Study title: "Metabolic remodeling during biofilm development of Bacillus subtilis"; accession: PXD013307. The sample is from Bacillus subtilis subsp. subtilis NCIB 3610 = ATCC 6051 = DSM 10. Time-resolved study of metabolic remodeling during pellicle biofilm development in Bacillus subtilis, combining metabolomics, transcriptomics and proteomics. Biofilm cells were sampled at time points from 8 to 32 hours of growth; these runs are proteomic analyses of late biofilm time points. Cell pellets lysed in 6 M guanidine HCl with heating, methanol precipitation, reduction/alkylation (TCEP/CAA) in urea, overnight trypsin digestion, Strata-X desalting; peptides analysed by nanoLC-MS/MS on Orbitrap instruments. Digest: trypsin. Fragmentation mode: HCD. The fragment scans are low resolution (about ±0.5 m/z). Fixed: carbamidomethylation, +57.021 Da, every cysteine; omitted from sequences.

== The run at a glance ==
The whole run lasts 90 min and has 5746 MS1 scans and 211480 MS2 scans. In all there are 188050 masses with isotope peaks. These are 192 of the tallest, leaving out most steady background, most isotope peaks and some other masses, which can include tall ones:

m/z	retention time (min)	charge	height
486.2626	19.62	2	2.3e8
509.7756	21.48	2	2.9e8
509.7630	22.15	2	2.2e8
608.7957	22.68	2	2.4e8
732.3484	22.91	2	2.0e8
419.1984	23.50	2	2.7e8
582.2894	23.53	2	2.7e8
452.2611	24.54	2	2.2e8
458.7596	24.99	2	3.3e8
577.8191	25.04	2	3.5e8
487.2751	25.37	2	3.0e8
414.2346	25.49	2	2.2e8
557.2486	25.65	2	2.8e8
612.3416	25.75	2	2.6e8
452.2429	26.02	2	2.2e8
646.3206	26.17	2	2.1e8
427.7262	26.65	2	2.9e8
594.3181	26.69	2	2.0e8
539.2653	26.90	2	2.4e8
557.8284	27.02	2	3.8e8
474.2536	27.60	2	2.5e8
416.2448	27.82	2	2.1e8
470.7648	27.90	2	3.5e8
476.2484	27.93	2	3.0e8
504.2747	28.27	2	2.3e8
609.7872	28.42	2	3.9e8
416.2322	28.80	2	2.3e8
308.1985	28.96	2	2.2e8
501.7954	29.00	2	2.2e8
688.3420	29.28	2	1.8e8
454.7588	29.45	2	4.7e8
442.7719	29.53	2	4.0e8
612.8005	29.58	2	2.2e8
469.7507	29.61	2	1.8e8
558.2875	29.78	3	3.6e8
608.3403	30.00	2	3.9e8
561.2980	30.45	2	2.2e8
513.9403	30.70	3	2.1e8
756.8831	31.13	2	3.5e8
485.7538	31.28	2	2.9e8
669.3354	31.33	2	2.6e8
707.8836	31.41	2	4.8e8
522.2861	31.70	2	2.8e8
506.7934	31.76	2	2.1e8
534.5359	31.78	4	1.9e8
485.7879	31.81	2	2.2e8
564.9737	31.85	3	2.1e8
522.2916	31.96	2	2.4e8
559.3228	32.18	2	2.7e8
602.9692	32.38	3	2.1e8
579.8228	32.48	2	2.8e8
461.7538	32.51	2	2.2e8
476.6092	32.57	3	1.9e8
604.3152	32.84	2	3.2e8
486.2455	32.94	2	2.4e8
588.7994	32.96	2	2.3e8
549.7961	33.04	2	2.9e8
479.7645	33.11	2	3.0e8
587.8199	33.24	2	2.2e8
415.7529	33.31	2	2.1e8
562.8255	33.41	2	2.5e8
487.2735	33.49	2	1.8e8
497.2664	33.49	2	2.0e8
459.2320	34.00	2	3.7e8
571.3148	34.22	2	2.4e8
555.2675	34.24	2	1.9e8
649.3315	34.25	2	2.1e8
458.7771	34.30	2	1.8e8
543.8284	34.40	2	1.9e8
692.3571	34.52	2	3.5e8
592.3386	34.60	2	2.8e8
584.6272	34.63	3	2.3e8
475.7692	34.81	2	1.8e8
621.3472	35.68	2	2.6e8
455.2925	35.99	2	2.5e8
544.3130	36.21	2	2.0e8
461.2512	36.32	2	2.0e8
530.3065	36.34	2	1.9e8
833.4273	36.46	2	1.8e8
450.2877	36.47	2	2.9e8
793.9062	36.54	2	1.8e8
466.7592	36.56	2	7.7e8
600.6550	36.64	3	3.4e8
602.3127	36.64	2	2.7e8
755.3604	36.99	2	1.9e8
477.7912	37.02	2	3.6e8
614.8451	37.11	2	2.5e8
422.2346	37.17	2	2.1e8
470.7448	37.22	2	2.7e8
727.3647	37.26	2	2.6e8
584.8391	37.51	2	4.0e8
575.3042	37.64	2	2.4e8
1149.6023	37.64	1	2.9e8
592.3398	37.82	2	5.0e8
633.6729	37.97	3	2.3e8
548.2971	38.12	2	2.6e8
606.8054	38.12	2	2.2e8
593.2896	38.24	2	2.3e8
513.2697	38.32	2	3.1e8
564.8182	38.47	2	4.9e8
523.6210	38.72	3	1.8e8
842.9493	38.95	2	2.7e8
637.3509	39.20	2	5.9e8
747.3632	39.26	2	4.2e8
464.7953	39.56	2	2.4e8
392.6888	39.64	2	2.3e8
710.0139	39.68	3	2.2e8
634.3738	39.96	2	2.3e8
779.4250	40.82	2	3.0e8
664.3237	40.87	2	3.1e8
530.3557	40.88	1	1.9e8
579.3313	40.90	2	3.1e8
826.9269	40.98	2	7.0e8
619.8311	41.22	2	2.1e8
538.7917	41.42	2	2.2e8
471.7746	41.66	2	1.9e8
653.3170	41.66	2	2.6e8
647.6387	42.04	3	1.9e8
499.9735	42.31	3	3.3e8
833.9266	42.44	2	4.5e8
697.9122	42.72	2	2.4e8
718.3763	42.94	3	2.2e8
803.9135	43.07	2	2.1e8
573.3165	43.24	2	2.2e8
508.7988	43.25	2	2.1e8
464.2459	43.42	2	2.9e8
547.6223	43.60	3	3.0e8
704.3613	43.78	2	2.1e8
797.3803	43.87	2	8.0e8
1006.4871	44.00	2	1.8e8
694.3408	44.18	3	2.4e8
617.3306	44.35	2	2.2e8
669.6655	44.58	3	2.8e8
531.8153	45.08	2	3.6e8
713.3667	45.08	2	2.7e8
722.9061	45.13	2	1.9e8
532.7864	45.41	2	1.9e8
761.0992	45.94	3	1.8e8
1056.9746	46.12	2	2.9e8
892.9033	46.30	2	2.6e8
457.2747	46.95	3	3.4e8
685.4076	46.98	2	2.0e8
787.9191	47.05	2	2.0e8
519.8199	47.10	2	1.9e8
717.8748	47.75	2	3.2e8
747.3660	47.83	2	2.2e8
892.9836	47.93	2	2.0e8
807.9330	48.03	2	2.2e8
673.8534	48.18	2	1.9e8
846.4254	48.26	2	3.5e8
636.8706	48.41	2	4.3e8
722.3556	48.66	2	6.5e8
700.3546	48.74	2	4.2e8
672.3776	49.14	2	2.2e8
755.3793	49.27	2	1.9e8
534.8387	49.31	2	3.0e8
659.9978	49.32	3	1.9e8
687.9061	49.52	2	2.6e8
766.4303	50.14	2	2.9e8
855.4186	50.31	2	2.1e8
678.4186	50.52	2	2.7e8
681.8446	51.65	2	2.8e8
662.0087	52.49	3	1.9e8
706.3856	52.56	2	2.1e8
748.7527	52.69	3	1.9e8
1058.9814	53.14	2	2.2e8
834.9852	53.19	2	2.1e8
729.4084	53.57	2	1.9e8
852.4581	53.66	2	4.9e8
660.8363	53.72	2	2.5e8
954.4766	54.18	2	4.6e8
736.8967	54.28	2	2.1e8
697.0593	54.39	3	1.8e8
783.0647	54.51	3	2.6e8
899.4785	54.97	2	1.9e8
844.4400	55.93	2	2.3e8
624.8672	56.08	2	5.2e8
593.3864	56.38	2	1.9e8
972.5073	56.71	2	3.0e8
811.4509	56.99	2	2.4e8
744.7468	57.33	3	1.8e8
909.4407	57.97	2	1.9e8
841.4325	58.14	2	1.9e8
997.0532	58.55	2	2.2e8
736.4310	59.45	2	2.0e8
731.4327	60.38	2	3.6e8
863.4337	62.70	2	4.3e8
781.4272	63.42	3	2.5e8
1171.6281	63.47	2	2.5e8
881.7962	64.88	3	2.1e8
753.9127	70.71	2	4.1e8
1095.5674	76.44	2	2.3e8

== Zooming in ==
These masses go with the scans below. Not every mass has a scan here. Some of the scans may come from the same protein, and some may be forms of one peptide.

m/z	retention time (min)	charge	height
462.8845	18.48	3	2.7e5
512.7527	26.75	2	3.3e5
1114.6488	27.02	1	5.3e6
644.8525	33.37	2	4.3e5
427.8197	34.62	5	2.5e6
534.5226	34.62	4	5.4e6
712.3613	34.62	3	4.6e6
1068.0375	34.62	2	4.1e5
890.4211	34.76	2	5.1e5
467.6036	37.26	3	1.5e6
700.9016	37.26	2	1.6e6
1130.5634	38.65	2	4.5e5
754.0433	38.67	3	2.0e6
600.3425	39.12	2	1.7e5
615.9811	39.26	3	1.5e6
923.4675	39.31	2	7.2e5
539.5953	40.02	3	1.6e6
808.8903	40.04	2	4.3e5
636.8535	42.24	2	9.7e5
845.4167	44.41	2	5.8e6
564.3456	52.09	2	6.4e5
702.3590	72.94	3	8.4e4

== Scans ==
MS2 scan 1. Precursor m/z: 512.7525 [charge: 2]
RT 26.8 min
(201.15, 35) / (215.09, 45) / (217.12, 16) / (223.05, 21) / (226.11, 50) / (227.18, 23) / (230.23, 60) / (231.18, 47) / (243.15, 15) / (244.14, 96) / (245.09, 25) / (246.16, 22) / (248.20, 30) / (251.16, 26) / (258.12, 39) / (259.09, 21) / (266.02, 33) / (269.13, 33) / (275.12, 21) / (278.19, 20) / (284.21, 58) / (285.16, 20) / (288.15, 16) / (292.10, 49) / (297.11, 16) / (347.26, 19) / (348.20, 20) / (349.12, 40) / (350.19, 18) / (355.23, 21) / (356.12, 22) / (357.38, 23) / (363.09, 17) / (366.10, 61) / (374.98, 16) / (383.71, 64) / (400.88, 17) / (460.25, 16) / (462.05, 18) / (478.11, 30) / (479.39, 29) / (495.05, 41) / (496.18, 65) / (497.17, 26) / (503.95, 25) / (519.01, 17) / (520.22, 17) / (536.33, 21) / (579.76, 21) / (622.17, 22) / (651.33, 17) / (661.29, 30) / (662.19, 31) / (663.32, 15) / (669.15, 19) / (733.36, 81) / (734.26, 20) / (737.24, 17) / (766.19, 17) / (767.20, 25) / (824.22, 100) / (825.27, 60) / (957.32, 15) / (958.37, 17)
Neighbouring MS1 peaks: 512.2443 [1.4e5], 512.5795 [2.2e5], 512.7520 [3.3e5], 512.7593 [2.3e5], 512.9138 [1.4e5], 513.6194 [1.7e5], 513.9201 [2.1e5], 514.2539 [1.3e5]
Proposed sequence: SLSDGSSIMK (0.70)
Matched peaks: 824.22 [y8], 825.27 [y8 isotope], 201.15 [b2], 478.11 [y4], 503.95 [precursor-H2O++], 622.17 [y6], 278.19 [y2], 737.24 [y7], 288.15 [b3], 374.98 [a4]

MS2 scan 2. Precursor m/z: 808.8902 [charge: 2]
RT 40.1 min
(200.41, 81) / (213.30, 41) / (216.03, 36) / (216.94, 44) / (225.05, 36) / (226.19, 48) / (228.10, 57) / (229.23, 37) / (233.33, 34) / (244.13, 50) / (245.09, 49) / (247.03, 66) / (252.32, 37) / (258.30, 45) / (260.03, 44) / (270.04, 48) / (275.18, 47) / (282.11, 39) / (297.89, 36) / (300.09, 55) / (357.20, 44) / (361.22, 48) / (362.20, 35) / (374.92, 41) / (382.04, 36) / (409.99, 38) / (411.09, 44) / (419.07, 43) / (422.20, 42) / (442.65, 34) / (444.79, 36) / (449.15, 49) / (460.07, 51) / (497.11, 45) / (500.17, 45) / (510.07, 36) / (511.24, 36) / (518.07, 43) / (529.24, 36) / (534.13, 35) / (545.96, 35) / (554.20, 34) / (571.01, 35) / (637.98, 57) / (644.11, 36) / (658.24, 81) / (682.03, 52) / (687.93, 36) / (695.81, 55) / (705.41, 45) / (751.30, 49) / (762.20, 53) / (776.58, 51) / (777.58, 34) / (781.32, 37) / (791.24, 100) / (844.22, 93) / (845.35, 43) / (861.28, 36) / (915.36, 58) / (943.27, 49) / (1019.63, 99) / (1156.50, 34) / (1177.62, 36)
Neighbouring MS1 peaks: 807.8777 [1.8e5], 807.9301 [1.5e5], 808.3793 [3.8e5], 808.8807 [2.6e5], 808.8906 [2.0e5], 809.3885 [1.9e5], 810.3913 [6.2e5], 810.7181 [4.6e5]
Proposed sequence: NIPDSFVWSADHTK (0.99)
Matched peaks: 844.22 [y7], 658.24 [y6], 228.10 [b2], 943.27 [y8], 500.17 [y4], 845.35 [y7 isotope], 1177.62 [y10], 571.01 [y5], 545.96 [y9++]

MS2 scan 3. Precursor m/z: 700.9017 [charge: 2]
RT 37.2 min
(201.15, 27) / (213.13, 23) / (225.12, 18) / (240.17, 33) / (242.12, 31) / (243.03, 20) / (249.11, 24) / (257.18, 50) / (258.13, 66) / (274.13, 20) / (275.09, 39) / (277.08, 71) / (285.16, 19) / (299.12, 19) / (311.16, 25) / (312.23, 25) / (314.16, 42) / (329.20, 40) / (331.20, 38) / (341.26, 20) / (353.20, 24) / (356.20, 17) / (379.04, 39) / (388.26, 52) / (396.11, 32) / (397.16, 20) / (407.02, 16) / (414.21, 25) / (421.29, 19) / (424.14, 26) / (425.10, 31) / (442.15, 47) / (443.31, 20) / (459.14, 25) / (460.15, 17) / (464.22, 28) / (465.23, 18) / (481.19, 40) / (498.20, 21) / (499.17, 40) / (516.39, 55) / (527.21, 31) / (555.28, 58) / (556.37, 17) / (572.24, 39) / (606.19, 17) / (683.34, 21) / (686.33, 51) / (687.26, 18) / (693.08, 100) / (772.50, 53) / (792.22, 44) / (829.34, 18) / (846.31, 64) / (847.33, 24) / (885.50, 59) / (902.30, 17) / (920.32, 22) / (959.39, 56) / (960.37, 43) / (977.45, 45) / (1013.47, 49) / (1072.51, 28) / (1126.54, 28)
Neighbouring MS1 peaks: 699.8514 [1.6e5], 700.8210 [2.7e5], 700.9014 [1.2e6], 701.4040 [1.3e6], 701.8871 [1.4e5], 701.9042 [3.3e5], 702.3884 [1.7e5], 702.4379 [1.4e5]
Proposed sequence: KAELLCGIQLQK (0.99)
Matched peaks: 846.31 [y7], 885.50 [b8], 555.28 [b5], 959.39 [y8], 516.39 [y4], 772.50 [b7], 388.26 [y3], 686.33 [y6], 257.18 [y2-H2O], 1013.47 [b9], 442.15 [b4], 960.37 [y8 isotope], 329.20 [b3], 275.09 [y2], 425.10 [b4-NH3], 1126.54 [b10], 1072.51 [y9], 424.14 [b4-H2O], 414.21 [a4], 312.23 [b3-NH3], 311.16 [b3-H2O], 847.33 [y7 isotope], 498.20 [y4-H2O], 687.26 [y6 isotope], 829.34 [y7-NH3], 556.37 [b5 isotope]

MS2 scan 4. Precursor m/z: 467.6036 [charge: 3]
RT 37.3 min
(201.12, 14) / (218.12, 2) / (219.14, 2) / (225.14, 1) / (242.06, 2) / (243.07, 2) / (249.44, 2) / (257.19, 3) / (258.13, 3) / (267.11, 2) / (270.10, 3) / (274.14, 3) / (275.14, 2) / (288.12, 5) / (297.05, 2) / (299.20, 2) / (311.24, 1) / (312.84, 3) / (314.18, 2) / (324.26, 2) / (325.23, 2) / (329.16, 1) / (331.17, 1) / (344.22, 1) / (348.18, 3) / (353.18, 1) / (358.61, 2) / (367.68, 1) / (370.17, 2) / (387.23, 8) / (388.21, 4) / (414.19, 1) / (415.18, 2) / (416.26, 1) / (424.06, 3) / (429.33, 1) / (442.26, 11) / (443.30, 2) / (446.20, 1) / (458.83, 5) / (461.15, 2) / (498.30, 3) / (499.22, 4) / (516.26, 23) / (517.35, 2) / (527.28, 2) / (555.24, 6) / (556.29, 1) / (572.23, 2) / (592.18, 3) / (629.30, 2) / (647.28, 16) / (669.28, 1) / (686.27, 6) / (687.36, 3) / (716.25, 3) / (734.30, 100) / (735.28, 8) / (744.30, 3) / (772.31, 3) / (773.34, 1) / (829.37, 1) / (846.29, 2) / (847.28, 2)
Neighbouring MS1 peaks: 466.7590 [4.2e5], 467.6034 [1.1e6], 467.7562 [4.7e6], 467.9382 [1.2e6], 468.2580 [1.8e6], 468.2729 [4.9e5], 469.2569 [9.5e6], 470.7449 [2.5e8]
Same neutral mass as scan 3, in a different charge state and at about the same time. The peaks in common include that scan's b4, b7, y4 and y6.
Proposed sequence: KAELLCGIQLQK (0.99)
Matched peaks: 516.26 [y4], 442.26 [b4], 686.27 [y6], 499.22 [y4-NH3], 772.31 [b7], 258.13 [y2-NH3], 257.19 [y2-H2O], 687.36 [y6 isotope], 527.28 [a5], 370.17 [y3-H2O], 517.35 [y4 isotope], 773.34 [b7 isotope]

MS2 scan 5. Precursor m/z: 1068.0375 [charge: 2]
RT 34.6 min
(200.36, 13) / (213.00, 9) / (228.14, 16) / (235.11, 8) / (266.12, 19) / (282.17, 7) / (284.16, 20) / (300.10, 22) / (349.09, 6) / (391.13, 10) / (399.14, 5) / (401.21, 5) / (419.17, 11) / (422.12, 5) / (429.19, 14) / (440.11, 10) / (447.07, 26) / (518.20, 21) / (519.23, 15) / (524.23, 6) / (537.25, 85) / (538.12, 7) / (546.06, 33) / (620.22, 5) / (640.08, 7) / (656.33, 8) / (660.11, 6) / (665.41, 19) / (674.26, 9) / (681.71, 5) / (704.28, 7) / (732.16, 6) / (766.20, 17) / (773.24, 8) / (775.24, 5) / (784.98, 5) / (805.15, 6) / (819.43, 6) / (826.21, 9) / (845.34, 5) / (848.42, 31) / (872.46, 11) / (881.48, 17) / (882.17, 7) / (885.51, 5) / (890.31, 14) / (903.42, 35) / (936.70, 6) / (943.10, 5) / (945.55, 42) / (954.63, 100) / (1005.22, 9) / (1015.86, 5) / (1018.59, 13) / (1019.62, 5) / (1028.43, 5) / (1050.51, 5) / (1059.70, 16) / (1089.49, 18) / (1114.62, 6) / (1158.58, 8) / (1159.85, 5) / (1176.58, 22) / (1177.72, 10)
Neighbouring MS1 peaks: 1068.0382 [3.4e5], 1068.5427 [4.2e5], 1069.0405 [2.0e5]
Compared with scan 2, the neutral mass is about 518.29 Da heavier. Shared peaks include scan 2's b2. Moved by the same mass: that scan's y4 to 1018.59 (y9 here), y5 to 1089.49 (y10 here), y6 to 1176.58 (y11 here).
Proposed sequence: NIPDSFVWSADHTKPGVHK (0.99)
Matched peaks: 954.63 [y17++], 537.25 [y5], 945.55 [y17-H2O++], 903.42 [y8], 848.42 [y15++ or b15++], 1176.58 [y11], 284.16 [y2], 665.41 [y6], 266.12 [y2-H2O], 1089.49 [y10], 228.14 [b2], 1018.59 [y9], 440.11 [b4 or y4], 1177.72 [y11 isotope], 674.26 [b6], 656.33 [b6-H2O], 773.24 [b7], 1158.58 [y11-H2O], 538.12 [y5 isotope], 422.12 [b4-H2O], 1019.62 [y9 isotope], 1028.43 [b9-H2O], 885.51 [y8-H2O]

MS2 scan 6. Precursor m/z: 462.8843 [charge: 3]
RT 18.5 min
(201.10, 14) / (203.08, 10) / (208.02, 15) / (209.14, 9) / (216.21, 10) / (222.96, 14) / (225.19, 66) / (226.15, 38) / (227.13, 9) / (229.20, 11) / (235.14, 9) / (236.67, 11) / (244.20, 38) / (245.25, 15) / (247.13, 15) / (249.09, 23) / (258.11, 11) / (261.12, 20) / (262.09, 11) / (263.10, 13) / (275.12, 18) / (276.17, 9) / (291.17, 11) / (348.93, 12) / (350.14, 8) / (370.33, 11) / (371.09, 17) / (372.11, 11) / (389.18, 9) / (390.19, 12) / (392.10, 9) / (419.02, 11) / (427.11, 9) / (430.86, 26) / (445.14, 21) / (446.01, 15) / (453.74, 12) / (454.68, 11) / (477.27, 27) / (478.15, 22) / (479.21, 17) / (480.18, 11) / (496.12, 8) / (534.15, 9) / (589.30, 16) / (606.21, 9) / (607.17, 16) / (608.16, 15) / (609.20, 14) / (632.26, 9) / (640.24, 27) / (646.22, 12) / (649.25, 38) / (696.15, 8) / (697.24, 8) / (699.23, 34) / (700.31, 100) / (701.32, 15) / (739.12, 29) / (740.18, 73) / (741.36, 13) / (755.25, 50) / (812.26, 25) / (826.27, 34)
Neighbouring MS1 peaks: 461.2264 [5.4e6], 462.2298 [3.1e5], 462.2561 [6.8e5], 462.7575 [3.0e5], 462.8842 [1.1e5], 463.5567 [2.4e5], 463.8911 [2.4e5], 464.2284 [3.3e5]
Proposed sequence: no peptide assigned

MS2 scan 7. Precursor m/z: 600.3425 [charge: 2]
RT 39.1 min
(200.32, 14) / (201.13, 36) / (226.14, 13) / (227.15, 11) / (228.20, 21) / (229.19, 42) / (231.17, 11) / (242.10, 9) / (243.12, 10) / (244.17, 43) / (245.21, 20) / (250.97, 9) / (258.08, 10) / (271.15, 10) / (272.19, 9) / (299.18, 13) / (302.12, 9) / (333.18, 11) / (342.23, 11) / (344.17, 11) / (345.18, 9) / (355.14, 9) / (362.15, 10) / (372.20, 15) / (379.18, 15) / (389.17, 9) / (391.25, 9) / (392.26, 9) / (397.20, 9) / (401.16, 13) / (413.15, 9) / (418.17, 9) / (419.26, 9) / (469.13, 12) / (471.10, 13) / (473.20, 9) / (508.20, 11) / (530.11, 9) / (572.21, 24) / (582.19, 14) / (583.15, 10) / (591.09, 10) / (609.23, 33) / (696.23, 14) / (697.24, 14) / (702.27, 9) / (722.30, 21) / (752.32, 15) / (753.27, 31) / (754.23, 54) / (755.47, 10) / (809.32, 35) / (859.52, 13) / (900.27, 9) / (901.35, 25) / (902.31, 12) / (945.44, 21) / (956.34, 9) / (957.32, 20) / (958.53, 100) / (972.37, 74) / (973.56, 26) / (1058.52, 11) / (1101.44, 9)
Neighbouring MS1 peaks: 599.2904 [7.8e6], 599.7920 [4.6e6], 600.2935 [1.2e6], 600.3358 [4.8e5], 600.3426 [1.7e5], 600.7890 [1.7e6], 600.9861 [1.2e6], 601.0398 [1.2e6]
Proposed sequence: LLDANYLHLK (0.30)
Matched peaks: 379.18 [y3-H2O], 342.23 [b3], 397.20 [y3], 413.15 [b4], 242.10 [y2-H2O]

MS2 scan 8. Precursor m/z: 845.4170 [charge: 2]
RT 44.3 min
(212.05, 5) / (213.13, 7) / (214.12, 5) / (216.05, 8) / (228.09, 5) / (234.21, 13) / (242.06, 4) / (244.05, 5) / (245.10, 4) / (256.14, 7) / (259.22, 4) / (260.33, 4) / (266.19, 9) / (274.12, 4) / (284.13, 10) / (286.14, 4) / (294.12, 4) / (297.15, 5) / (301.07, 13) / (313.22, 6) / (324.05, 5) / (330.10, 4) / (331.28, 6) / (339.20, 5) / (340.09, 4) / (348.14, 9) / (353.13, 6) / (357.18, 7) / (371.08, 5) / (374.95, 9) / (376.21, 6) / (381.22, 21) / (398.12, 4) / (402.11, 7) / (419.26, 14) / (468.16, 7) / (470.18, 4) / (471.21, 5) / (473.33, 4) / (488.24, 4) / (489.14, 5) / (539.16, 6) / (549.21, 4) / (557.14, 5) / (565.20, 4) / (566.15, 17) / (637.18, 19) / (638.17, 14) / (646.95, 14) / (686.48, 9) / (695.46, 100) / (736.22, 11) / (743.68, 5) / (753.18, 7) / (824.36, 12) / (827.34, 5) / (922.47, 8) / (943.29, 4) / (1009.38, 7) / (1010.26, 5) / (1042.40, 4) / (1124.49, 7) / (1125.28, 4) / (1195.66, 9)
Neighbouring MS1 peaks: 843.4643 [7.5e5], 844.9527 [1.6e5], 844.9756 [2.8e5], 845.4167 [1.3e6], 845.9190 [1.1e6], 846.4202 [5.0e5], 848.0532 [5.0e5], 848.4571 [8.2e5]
Proposed sequence: SVNPPADSWVAFANSK (0.99)
Matched peaks: 695.46 [y13++], 381.22 [b4-NH3], 637.18 [y6], 566.15 [y5 or b6], 419.26 [y4], 646.95 [y12++], 234.21 [y2], 301.07 [b3], 736.22 [y7], 284.13 [b3-NH3], 1195.66 [y11], 348.14 [y3], 686.48 [y13-H2O++], 922.47 [y8], 216.05 [y2-H2O], 402.11 [y4-NH3], 1009.38 [y9], 1010.26 [y9 isotope], 398.12 [b4], 330.10 [y3-H2O]

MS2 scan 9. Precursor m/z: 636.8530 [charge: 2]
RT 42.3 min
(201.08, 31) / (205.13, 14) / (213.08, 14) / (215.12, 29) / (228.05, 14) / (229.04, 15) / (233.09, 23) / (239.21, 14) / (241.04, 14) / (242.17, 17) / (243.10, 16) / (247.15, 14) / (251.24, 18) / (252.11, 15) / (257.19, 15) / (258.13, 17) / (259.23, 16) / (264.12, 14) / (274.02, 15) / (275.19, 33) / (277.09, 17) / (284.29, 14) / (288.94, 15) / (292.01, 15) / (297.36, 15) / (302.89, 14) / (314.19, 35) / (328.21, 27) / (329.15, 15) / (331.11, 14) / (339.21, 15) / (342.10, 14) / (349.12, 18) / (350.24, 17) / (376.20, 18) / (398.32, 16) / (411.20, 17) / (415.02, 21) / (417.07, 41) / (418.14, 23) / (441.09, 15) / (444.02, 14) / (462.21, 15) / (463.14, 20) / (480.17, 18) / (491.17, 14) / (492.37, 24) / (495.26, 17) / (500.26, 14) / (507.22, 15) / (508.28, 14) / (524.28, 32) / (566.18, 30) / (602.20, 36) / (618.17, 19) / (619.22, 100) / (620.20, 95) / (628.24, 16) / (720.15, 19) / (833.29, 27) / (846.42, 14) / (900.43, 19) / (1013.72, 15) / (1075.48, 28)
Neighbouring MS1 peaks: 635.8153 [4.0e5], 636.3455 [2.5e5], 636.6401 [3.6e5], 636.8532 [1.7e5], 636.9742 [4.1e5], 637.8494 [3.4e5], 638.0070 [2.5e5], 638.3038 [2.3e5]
Relative to scan 3, this peptide measures about 128.10 Da lighter. Recurring here: that scan's y2 and y7. Shifted by that mass: scan 3's b3 to 201.08 (b2 here), b4 to 314.19 (b3 here).
Proposed sequence: AELLCGIQLQK (0.90)
Matched peaks: 314.19 [b3], 275.19 [y2], 201.08 [b2], 258.13 [y2-NH3], 257.19 [y2-H2O], 846.42 [y7]

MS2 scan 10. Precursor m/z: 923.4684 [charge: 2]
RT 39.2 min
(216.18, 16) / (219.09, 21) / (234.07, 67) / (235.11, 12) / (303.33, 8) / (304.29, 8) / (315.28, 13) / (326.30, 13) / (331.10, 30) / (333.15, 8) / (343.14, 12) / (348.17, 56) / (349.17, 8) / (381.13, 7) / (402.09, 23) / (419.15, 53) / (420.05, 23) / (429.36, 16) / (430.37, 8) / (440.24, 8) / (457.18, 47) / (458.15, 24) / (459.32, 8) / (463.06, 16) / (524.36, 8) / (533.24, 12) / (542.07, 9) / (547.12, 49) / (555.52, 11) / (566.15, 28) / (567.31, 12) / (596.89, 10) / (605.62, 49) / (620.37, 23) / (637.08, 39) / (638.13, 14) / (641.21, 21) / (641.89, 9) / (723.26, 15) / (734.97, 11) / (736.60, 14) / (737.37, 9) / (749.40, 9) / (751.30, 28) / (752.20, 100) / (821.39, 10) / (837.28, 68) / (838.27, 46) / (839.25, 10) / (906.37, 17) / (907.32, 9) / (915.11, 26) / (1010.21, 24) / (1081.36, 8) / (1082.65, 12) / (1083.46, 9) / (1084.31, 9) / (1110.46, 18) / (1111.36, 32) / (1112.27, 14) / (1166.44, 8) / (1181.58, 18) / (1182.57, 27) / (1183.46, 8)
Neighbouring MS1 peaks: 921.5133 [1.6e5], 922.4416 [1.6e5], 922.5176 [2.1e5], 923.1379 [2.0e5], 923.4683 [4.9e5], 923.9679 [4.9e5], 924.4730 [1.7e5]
Against scan 8, the neutral mass is about 156.10 Da heavier. Recurring here: scan 8's y2, y3, y4 and y6. Moved by the same mass: that scan's b3 to 457.18 (b4 here).
Proposed sequence: RSVNPPADSWVAFANSK (0.99)
Matched peaks: 752.20 [y14++], 837.28 [b8], 234.07 [y2], 348.17 [y3], 419.15 [y4], 457.18 [b4], 838.27 [b8 isotope], 637.08 [y6], 331.10 [y3-NH3], 566.15 [y5], 402.09 [y4-NH3], 1181.58 [a11], 1110.46 [b10], 906.37 [b9-H2O], 638.13 [y6 isotope], 315.28 [a3], 567.31 [y5 isotope], 343.14 [b3], 440.24 [b4-NH3]

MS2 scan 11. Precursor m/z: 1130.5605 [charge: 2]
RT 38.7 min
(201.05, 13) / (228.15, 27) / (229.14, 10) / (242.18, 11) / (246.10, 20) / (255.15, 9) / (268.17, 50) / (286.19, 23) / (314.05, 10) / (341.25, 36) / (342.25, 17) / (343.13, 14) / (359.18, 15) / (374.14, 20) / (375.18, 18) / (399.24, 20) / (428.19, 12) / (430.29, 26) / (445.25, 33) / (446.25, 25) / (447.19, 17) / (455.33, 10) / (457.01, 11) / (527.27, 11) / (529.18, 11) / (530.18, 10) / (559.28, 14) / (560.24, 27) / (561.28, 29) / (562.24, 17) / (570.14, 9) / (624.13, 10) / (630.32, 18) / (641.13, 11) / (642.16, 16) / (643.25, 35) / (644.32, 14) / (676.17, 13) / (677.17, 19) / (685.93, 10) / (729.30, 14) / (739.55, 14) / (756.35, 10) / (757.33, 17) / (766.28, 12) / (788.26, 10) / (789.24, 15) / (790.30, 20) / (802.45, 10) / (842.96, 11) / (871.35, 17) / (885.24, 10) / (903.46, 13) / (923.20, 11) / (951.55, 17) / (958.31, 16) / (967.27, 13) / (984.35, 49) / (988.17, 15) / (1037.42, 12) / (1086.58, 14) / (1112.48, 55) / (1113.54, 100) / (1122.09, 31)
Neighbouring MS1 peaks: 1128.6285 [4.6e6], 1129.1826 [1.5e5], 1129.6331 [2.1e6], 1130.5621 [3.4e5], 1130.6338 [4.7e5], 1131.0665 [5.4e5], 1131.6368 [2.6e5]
Proposed sequence: VSVLQNCEEDKNDVAEALVK (0.99)
Matched peaks: 268.17 [b3-H2O], 341.25 [y3-H2O], 228.15 [y2-H2O], 430.29 [y4], 286.19 [b3], 246.10 [y2], 399.24 [b4], 630.32 [y6], 359.18 [y3], 988.17 [y17++], 729.30 [y7], 559.28 [y5], 1086.58 [y10], 527.27 [b5]

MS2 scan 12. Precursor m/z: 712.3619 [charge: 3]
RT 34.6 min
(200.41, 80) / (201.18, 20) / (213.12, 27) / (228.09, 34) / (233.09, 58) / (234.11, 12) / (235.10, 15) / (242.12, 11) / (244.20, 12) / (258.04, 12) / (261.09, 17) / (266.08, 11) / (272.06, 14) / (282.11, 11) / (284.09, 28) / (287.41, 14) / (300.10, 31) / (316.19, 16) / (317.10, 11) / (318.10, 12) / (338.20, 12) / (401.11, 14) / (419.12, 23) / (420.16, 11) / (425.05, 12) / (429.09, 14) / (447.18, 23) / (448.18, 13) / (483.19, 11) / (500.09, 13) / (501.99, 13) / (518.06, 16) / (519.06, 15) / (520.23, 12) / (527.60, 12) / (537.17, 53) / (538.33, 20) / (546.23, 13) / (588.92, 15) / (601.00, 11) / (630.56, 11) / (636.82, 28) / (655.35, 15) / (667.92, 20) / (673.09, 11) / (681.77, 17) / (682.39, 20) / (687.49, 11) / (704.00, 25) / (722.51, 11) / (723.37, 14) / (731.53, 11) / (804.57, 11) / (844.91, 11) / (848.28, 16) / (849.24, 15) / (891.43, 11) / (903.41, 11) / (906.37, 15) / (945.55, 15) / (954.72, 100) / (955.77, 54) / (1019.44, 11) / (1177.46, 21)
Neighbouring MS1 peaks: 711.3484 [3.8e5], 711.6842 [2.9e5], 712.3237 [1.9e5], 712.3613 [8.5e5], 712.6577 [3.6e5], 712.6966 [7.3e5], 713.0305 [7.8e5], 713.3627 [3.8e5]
Same neutral mass as scan 5, in a different charge state and at about the same time. Shared peaks include that scan's b2, y2, y5, y8 and y17++.
Proposed sequence: NIPDSFVWSADHTKPGVHK (0.99)
Matched peaks: 954.72 [y17++], 537.17 [y5], 228.09 [b2], 636.82 [y17+++], 284.09 [y2], 538.33 [y5 isotope], 681.77 [y12++], 848.28 [y15++ or b15++], 906.37 [y16++], 588.92 [y11++], 266.08 [y2-H2O], 731.53 [y13++], 903.41 [y8]

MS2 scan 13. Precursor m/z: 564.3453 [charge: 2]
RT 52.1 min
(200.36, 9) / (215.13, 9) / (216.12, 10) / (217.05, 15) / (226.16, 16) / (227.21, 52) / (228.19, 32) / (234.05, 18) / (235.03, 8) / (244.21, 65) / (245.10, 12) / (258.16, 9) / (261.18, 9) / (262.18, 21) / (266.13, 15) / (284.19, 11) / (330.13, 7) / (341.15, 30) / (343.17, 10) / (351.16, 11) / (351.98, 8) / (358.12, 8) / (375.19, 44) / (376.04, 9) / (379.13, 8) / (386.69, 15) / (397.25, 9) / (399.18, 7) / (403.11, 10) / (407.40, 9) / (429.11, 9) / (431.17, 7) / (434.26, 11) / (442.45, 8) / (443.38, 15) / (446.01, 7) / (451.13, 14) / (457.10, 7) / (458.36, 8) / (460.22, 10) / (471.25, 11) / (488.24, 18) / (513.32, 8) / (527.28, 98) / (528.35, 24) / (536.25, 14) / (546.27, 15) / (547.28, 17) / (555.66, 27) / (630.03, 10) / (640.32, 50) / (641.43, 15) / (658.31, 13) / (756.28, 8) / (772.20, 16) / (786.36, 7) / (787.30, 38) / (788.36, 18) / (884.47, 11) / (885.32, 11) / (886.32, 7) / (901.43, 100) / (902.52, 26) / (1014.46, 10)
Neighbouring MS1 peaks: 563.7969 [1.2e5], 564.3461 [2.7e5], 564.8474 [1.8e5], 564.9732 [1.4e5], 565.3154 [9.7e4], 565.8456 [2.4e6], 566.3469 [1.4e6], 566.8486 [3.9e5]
Proposed sequence: LLNFLPSVPK (0.99)
Matched peaks: 901.43 [y8], 527.28 [y5], 244.21 [y2], 227.21 [b2], 640.32 [y6], 787.30 [y7], 341.15 [b3], 902.52 [y8 isotope], 528.35 [y5 isotope], 788.36 [y7 isotope], 488.24 [b4], 226.16 [y2-H2O], 641.43 [y6 isotope], 884.47 [b8], 471.25 [b4-NH3], 343.17 [y3], 460.22 [a4], 1014.46 [y9]

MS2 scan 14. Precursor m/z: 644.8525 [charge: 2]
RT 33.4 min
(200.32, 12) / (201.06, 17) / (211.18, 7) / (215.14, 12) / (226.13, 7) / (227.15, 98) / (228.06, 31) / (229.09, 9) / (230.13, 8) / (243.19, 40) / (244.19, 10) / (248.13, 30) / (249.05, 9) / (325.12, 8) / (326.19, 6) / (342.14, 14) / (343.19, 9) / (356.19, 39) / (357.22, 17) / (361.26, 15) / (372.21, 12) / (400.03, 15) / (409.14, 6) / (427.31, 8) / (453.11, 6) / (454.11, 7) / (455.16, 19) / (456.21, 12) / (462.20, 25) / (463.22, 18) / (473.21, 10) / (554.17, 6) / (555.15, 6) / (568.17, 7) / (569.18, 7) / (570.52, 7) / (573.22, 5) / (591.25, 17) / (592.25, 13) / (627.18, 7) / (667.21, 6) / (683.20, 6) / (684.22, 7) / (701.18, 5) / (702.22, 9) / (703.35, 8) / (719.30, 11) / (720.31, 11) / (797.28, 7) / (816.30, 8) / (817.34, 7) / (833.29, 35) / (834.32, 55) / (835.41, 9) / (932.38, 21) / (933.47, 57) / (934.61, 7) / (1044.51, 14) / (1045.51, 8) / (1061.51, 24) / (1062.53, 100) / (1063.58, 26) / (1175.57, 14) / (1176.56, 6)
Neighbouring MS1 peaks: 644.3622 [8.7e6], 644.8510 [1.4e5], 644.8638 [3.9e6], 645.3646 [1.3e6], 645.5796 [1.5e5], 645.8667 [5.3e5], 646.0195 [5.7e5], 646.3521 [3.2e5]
Proposed sequence: LLEVN[+0.9840]QETITK (0.70); or LLEVNQ[+0.9840]ETITK (0.25)
Positional isomers that this scan does not fully resolve.
Matched peaks (top candidate): 1062.53 [y9], 227.15 [b2], 933.47 [y8], 834.32 [y7], 356.19 [b3], 248.13 [y2], 1063.58 [y9 isotope], 462.20 [y4], 455.16 [b4], 591.25 [y5], 361.26 [y3], 1044.51 [y9-H2O], 1175.57 [y10], 719.30 [y6], 835.41 [y7 isotope], 427.31 [a4], 816.30 [y7-H2O], 934.61 [y8 isotope], 1176.56 [y10 isotope], 573.22 [y5-H2O]

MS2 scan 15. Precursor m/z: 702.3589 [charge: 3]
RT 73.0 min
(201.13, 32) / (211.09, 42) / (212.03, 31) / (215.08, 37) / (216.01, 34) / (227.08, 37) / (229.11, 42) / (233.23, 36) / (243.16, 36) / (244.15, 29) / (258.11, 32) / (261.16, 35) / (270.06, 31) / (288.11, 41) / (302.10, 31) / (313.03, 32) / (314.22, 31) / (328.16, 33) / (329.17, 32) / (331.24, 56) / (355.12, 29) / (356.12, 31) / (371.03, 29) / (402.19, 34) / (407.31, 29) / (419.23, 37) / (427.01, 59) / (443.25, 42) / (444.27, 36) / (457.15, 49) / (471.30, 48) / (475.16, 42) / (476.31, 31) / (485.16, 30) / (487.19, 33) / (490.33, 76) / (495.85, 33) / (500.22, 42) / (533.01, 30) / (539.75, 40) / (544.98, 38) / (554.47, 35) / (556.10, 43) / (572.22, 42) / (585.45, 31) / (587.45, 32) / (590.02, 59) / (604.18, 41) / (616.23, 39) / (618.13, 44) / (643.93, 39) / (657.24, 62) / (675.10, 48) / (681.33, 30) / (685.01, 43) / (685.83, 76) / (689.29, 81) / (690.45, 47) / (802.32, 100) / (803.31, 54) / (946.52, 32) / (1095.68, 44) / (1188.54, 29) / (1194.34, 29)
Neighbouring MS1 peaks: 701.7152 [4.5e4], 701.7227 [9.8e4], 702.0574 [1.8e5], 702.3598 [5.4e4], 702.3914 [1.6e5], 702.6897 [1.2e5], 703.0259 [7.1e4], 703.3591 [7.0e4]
Proposed sequence: no reliable match

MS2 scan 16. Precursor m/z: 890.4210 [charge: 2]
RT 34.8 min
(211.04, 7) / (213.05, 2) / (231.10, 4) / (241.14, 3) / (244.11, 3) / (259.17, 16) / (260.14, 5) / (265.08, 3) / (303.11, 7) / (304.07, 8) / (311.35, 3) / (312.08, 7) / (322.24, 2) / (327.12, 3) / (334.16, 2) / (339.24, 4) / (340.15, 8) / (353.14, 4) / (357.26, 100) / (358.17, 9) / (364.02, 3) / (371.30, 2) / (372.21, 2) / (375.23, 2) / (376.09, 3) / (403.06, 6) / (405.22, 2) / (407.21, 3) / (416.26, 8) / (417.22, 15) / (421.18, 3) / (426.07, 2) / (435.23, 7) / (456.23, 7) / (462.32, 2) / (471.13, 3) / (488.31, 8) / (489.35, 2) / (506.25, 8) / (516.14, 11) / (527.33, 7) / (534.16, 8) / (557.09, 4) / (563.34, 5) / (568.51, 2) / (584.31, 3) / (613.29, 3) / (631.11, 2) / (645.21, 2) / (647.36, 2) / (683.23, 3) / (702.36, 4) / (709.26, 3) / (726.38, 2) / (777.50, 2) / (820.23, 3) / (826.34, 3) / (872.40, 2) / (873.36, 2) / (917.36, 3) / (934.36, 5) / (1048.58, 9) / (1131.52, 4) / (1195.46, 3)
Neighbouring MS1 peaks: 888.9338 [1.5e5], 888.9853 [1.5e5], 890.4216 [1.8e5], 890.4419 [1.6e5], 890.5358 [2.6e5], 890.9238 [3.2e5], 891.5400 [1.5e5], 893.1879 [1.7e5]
Proposed sequence: EEVLNM[+15.9949]NNQEFLQR (0.99)
Matched peaks: 259.17 [b2], 1048.58 [y8], 416.26 [y3], 340.15 [b3-H2O], 303.11 [y2], 563.34 [y4], 934.36 [y7], 231.10 [a2], 241.14 [b2-H2O], 471.13 [b4], 1195.46 [y9], 917.36 [y7-NH3]

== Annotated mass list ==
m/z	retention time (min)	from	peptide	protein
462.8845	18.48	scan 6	unassigned	-
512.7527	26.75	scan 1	SLSDGSSIMK (uncertain)	cgeE, if the peptide is right
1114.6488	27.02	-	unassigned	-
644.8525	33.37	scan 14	LLEVN[+0.9840]QETITK (site uncertain)	yktB
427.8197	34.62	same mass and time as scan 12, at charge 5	NIPDSFVWSADHTKPGVHK	yktB
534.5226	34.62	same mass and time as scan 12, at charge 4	NIPDSFVWSADHTKPGVHK	yktB
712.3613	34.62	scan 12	NIPDSFVWSADHTKPGVHK	yktB
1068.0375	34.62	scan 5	NIPDSFVWSADHTKPGVHK	yktB
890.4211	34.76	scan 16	EEVLNM[+15.9949]NNQEFLQR	yktB
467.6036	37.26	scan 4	KAELLCGIQLQK	yktB
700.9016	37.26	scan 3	KAELLCGIQLQK	yktB
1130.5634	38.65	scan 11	VSVLQNCEEDKNDVAEALVK	yqeI
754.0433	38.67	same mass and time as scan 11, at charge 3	VSVLQNCEEDKNDVAEALVK	yqeI
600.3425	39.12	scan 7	LLDANYLHLK (only a guess)	cgeE, if the peptide is right
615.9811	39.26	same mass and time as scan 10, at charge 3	RSVNPPADSWVAFANSK	yktB
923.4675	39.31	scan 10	RSVNPPADSWVAFANSK	yktB
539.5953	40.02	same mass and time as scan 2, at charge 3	NIPDSFVWSADHTK	yktB
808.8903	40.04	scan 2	NIPDSFVWSADHTK	yktB
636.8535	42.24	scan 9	AELLCGIQLQK	yktB
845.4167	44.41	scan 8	SVNPPADSWVAFANSK	yktB
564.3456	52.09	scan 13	LLNFLPSVPK	cgeE
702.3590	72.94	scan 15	unassigned	-

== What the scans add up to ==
- Scans 2, 3, 4, 5, 8, 9, 10, 12, 14 and 16: 8 peptides of UPF0637 protein YktB (yktB, Q45498). These scans cover residues 63-79, 116-145 and 166-191 of its 212 residues.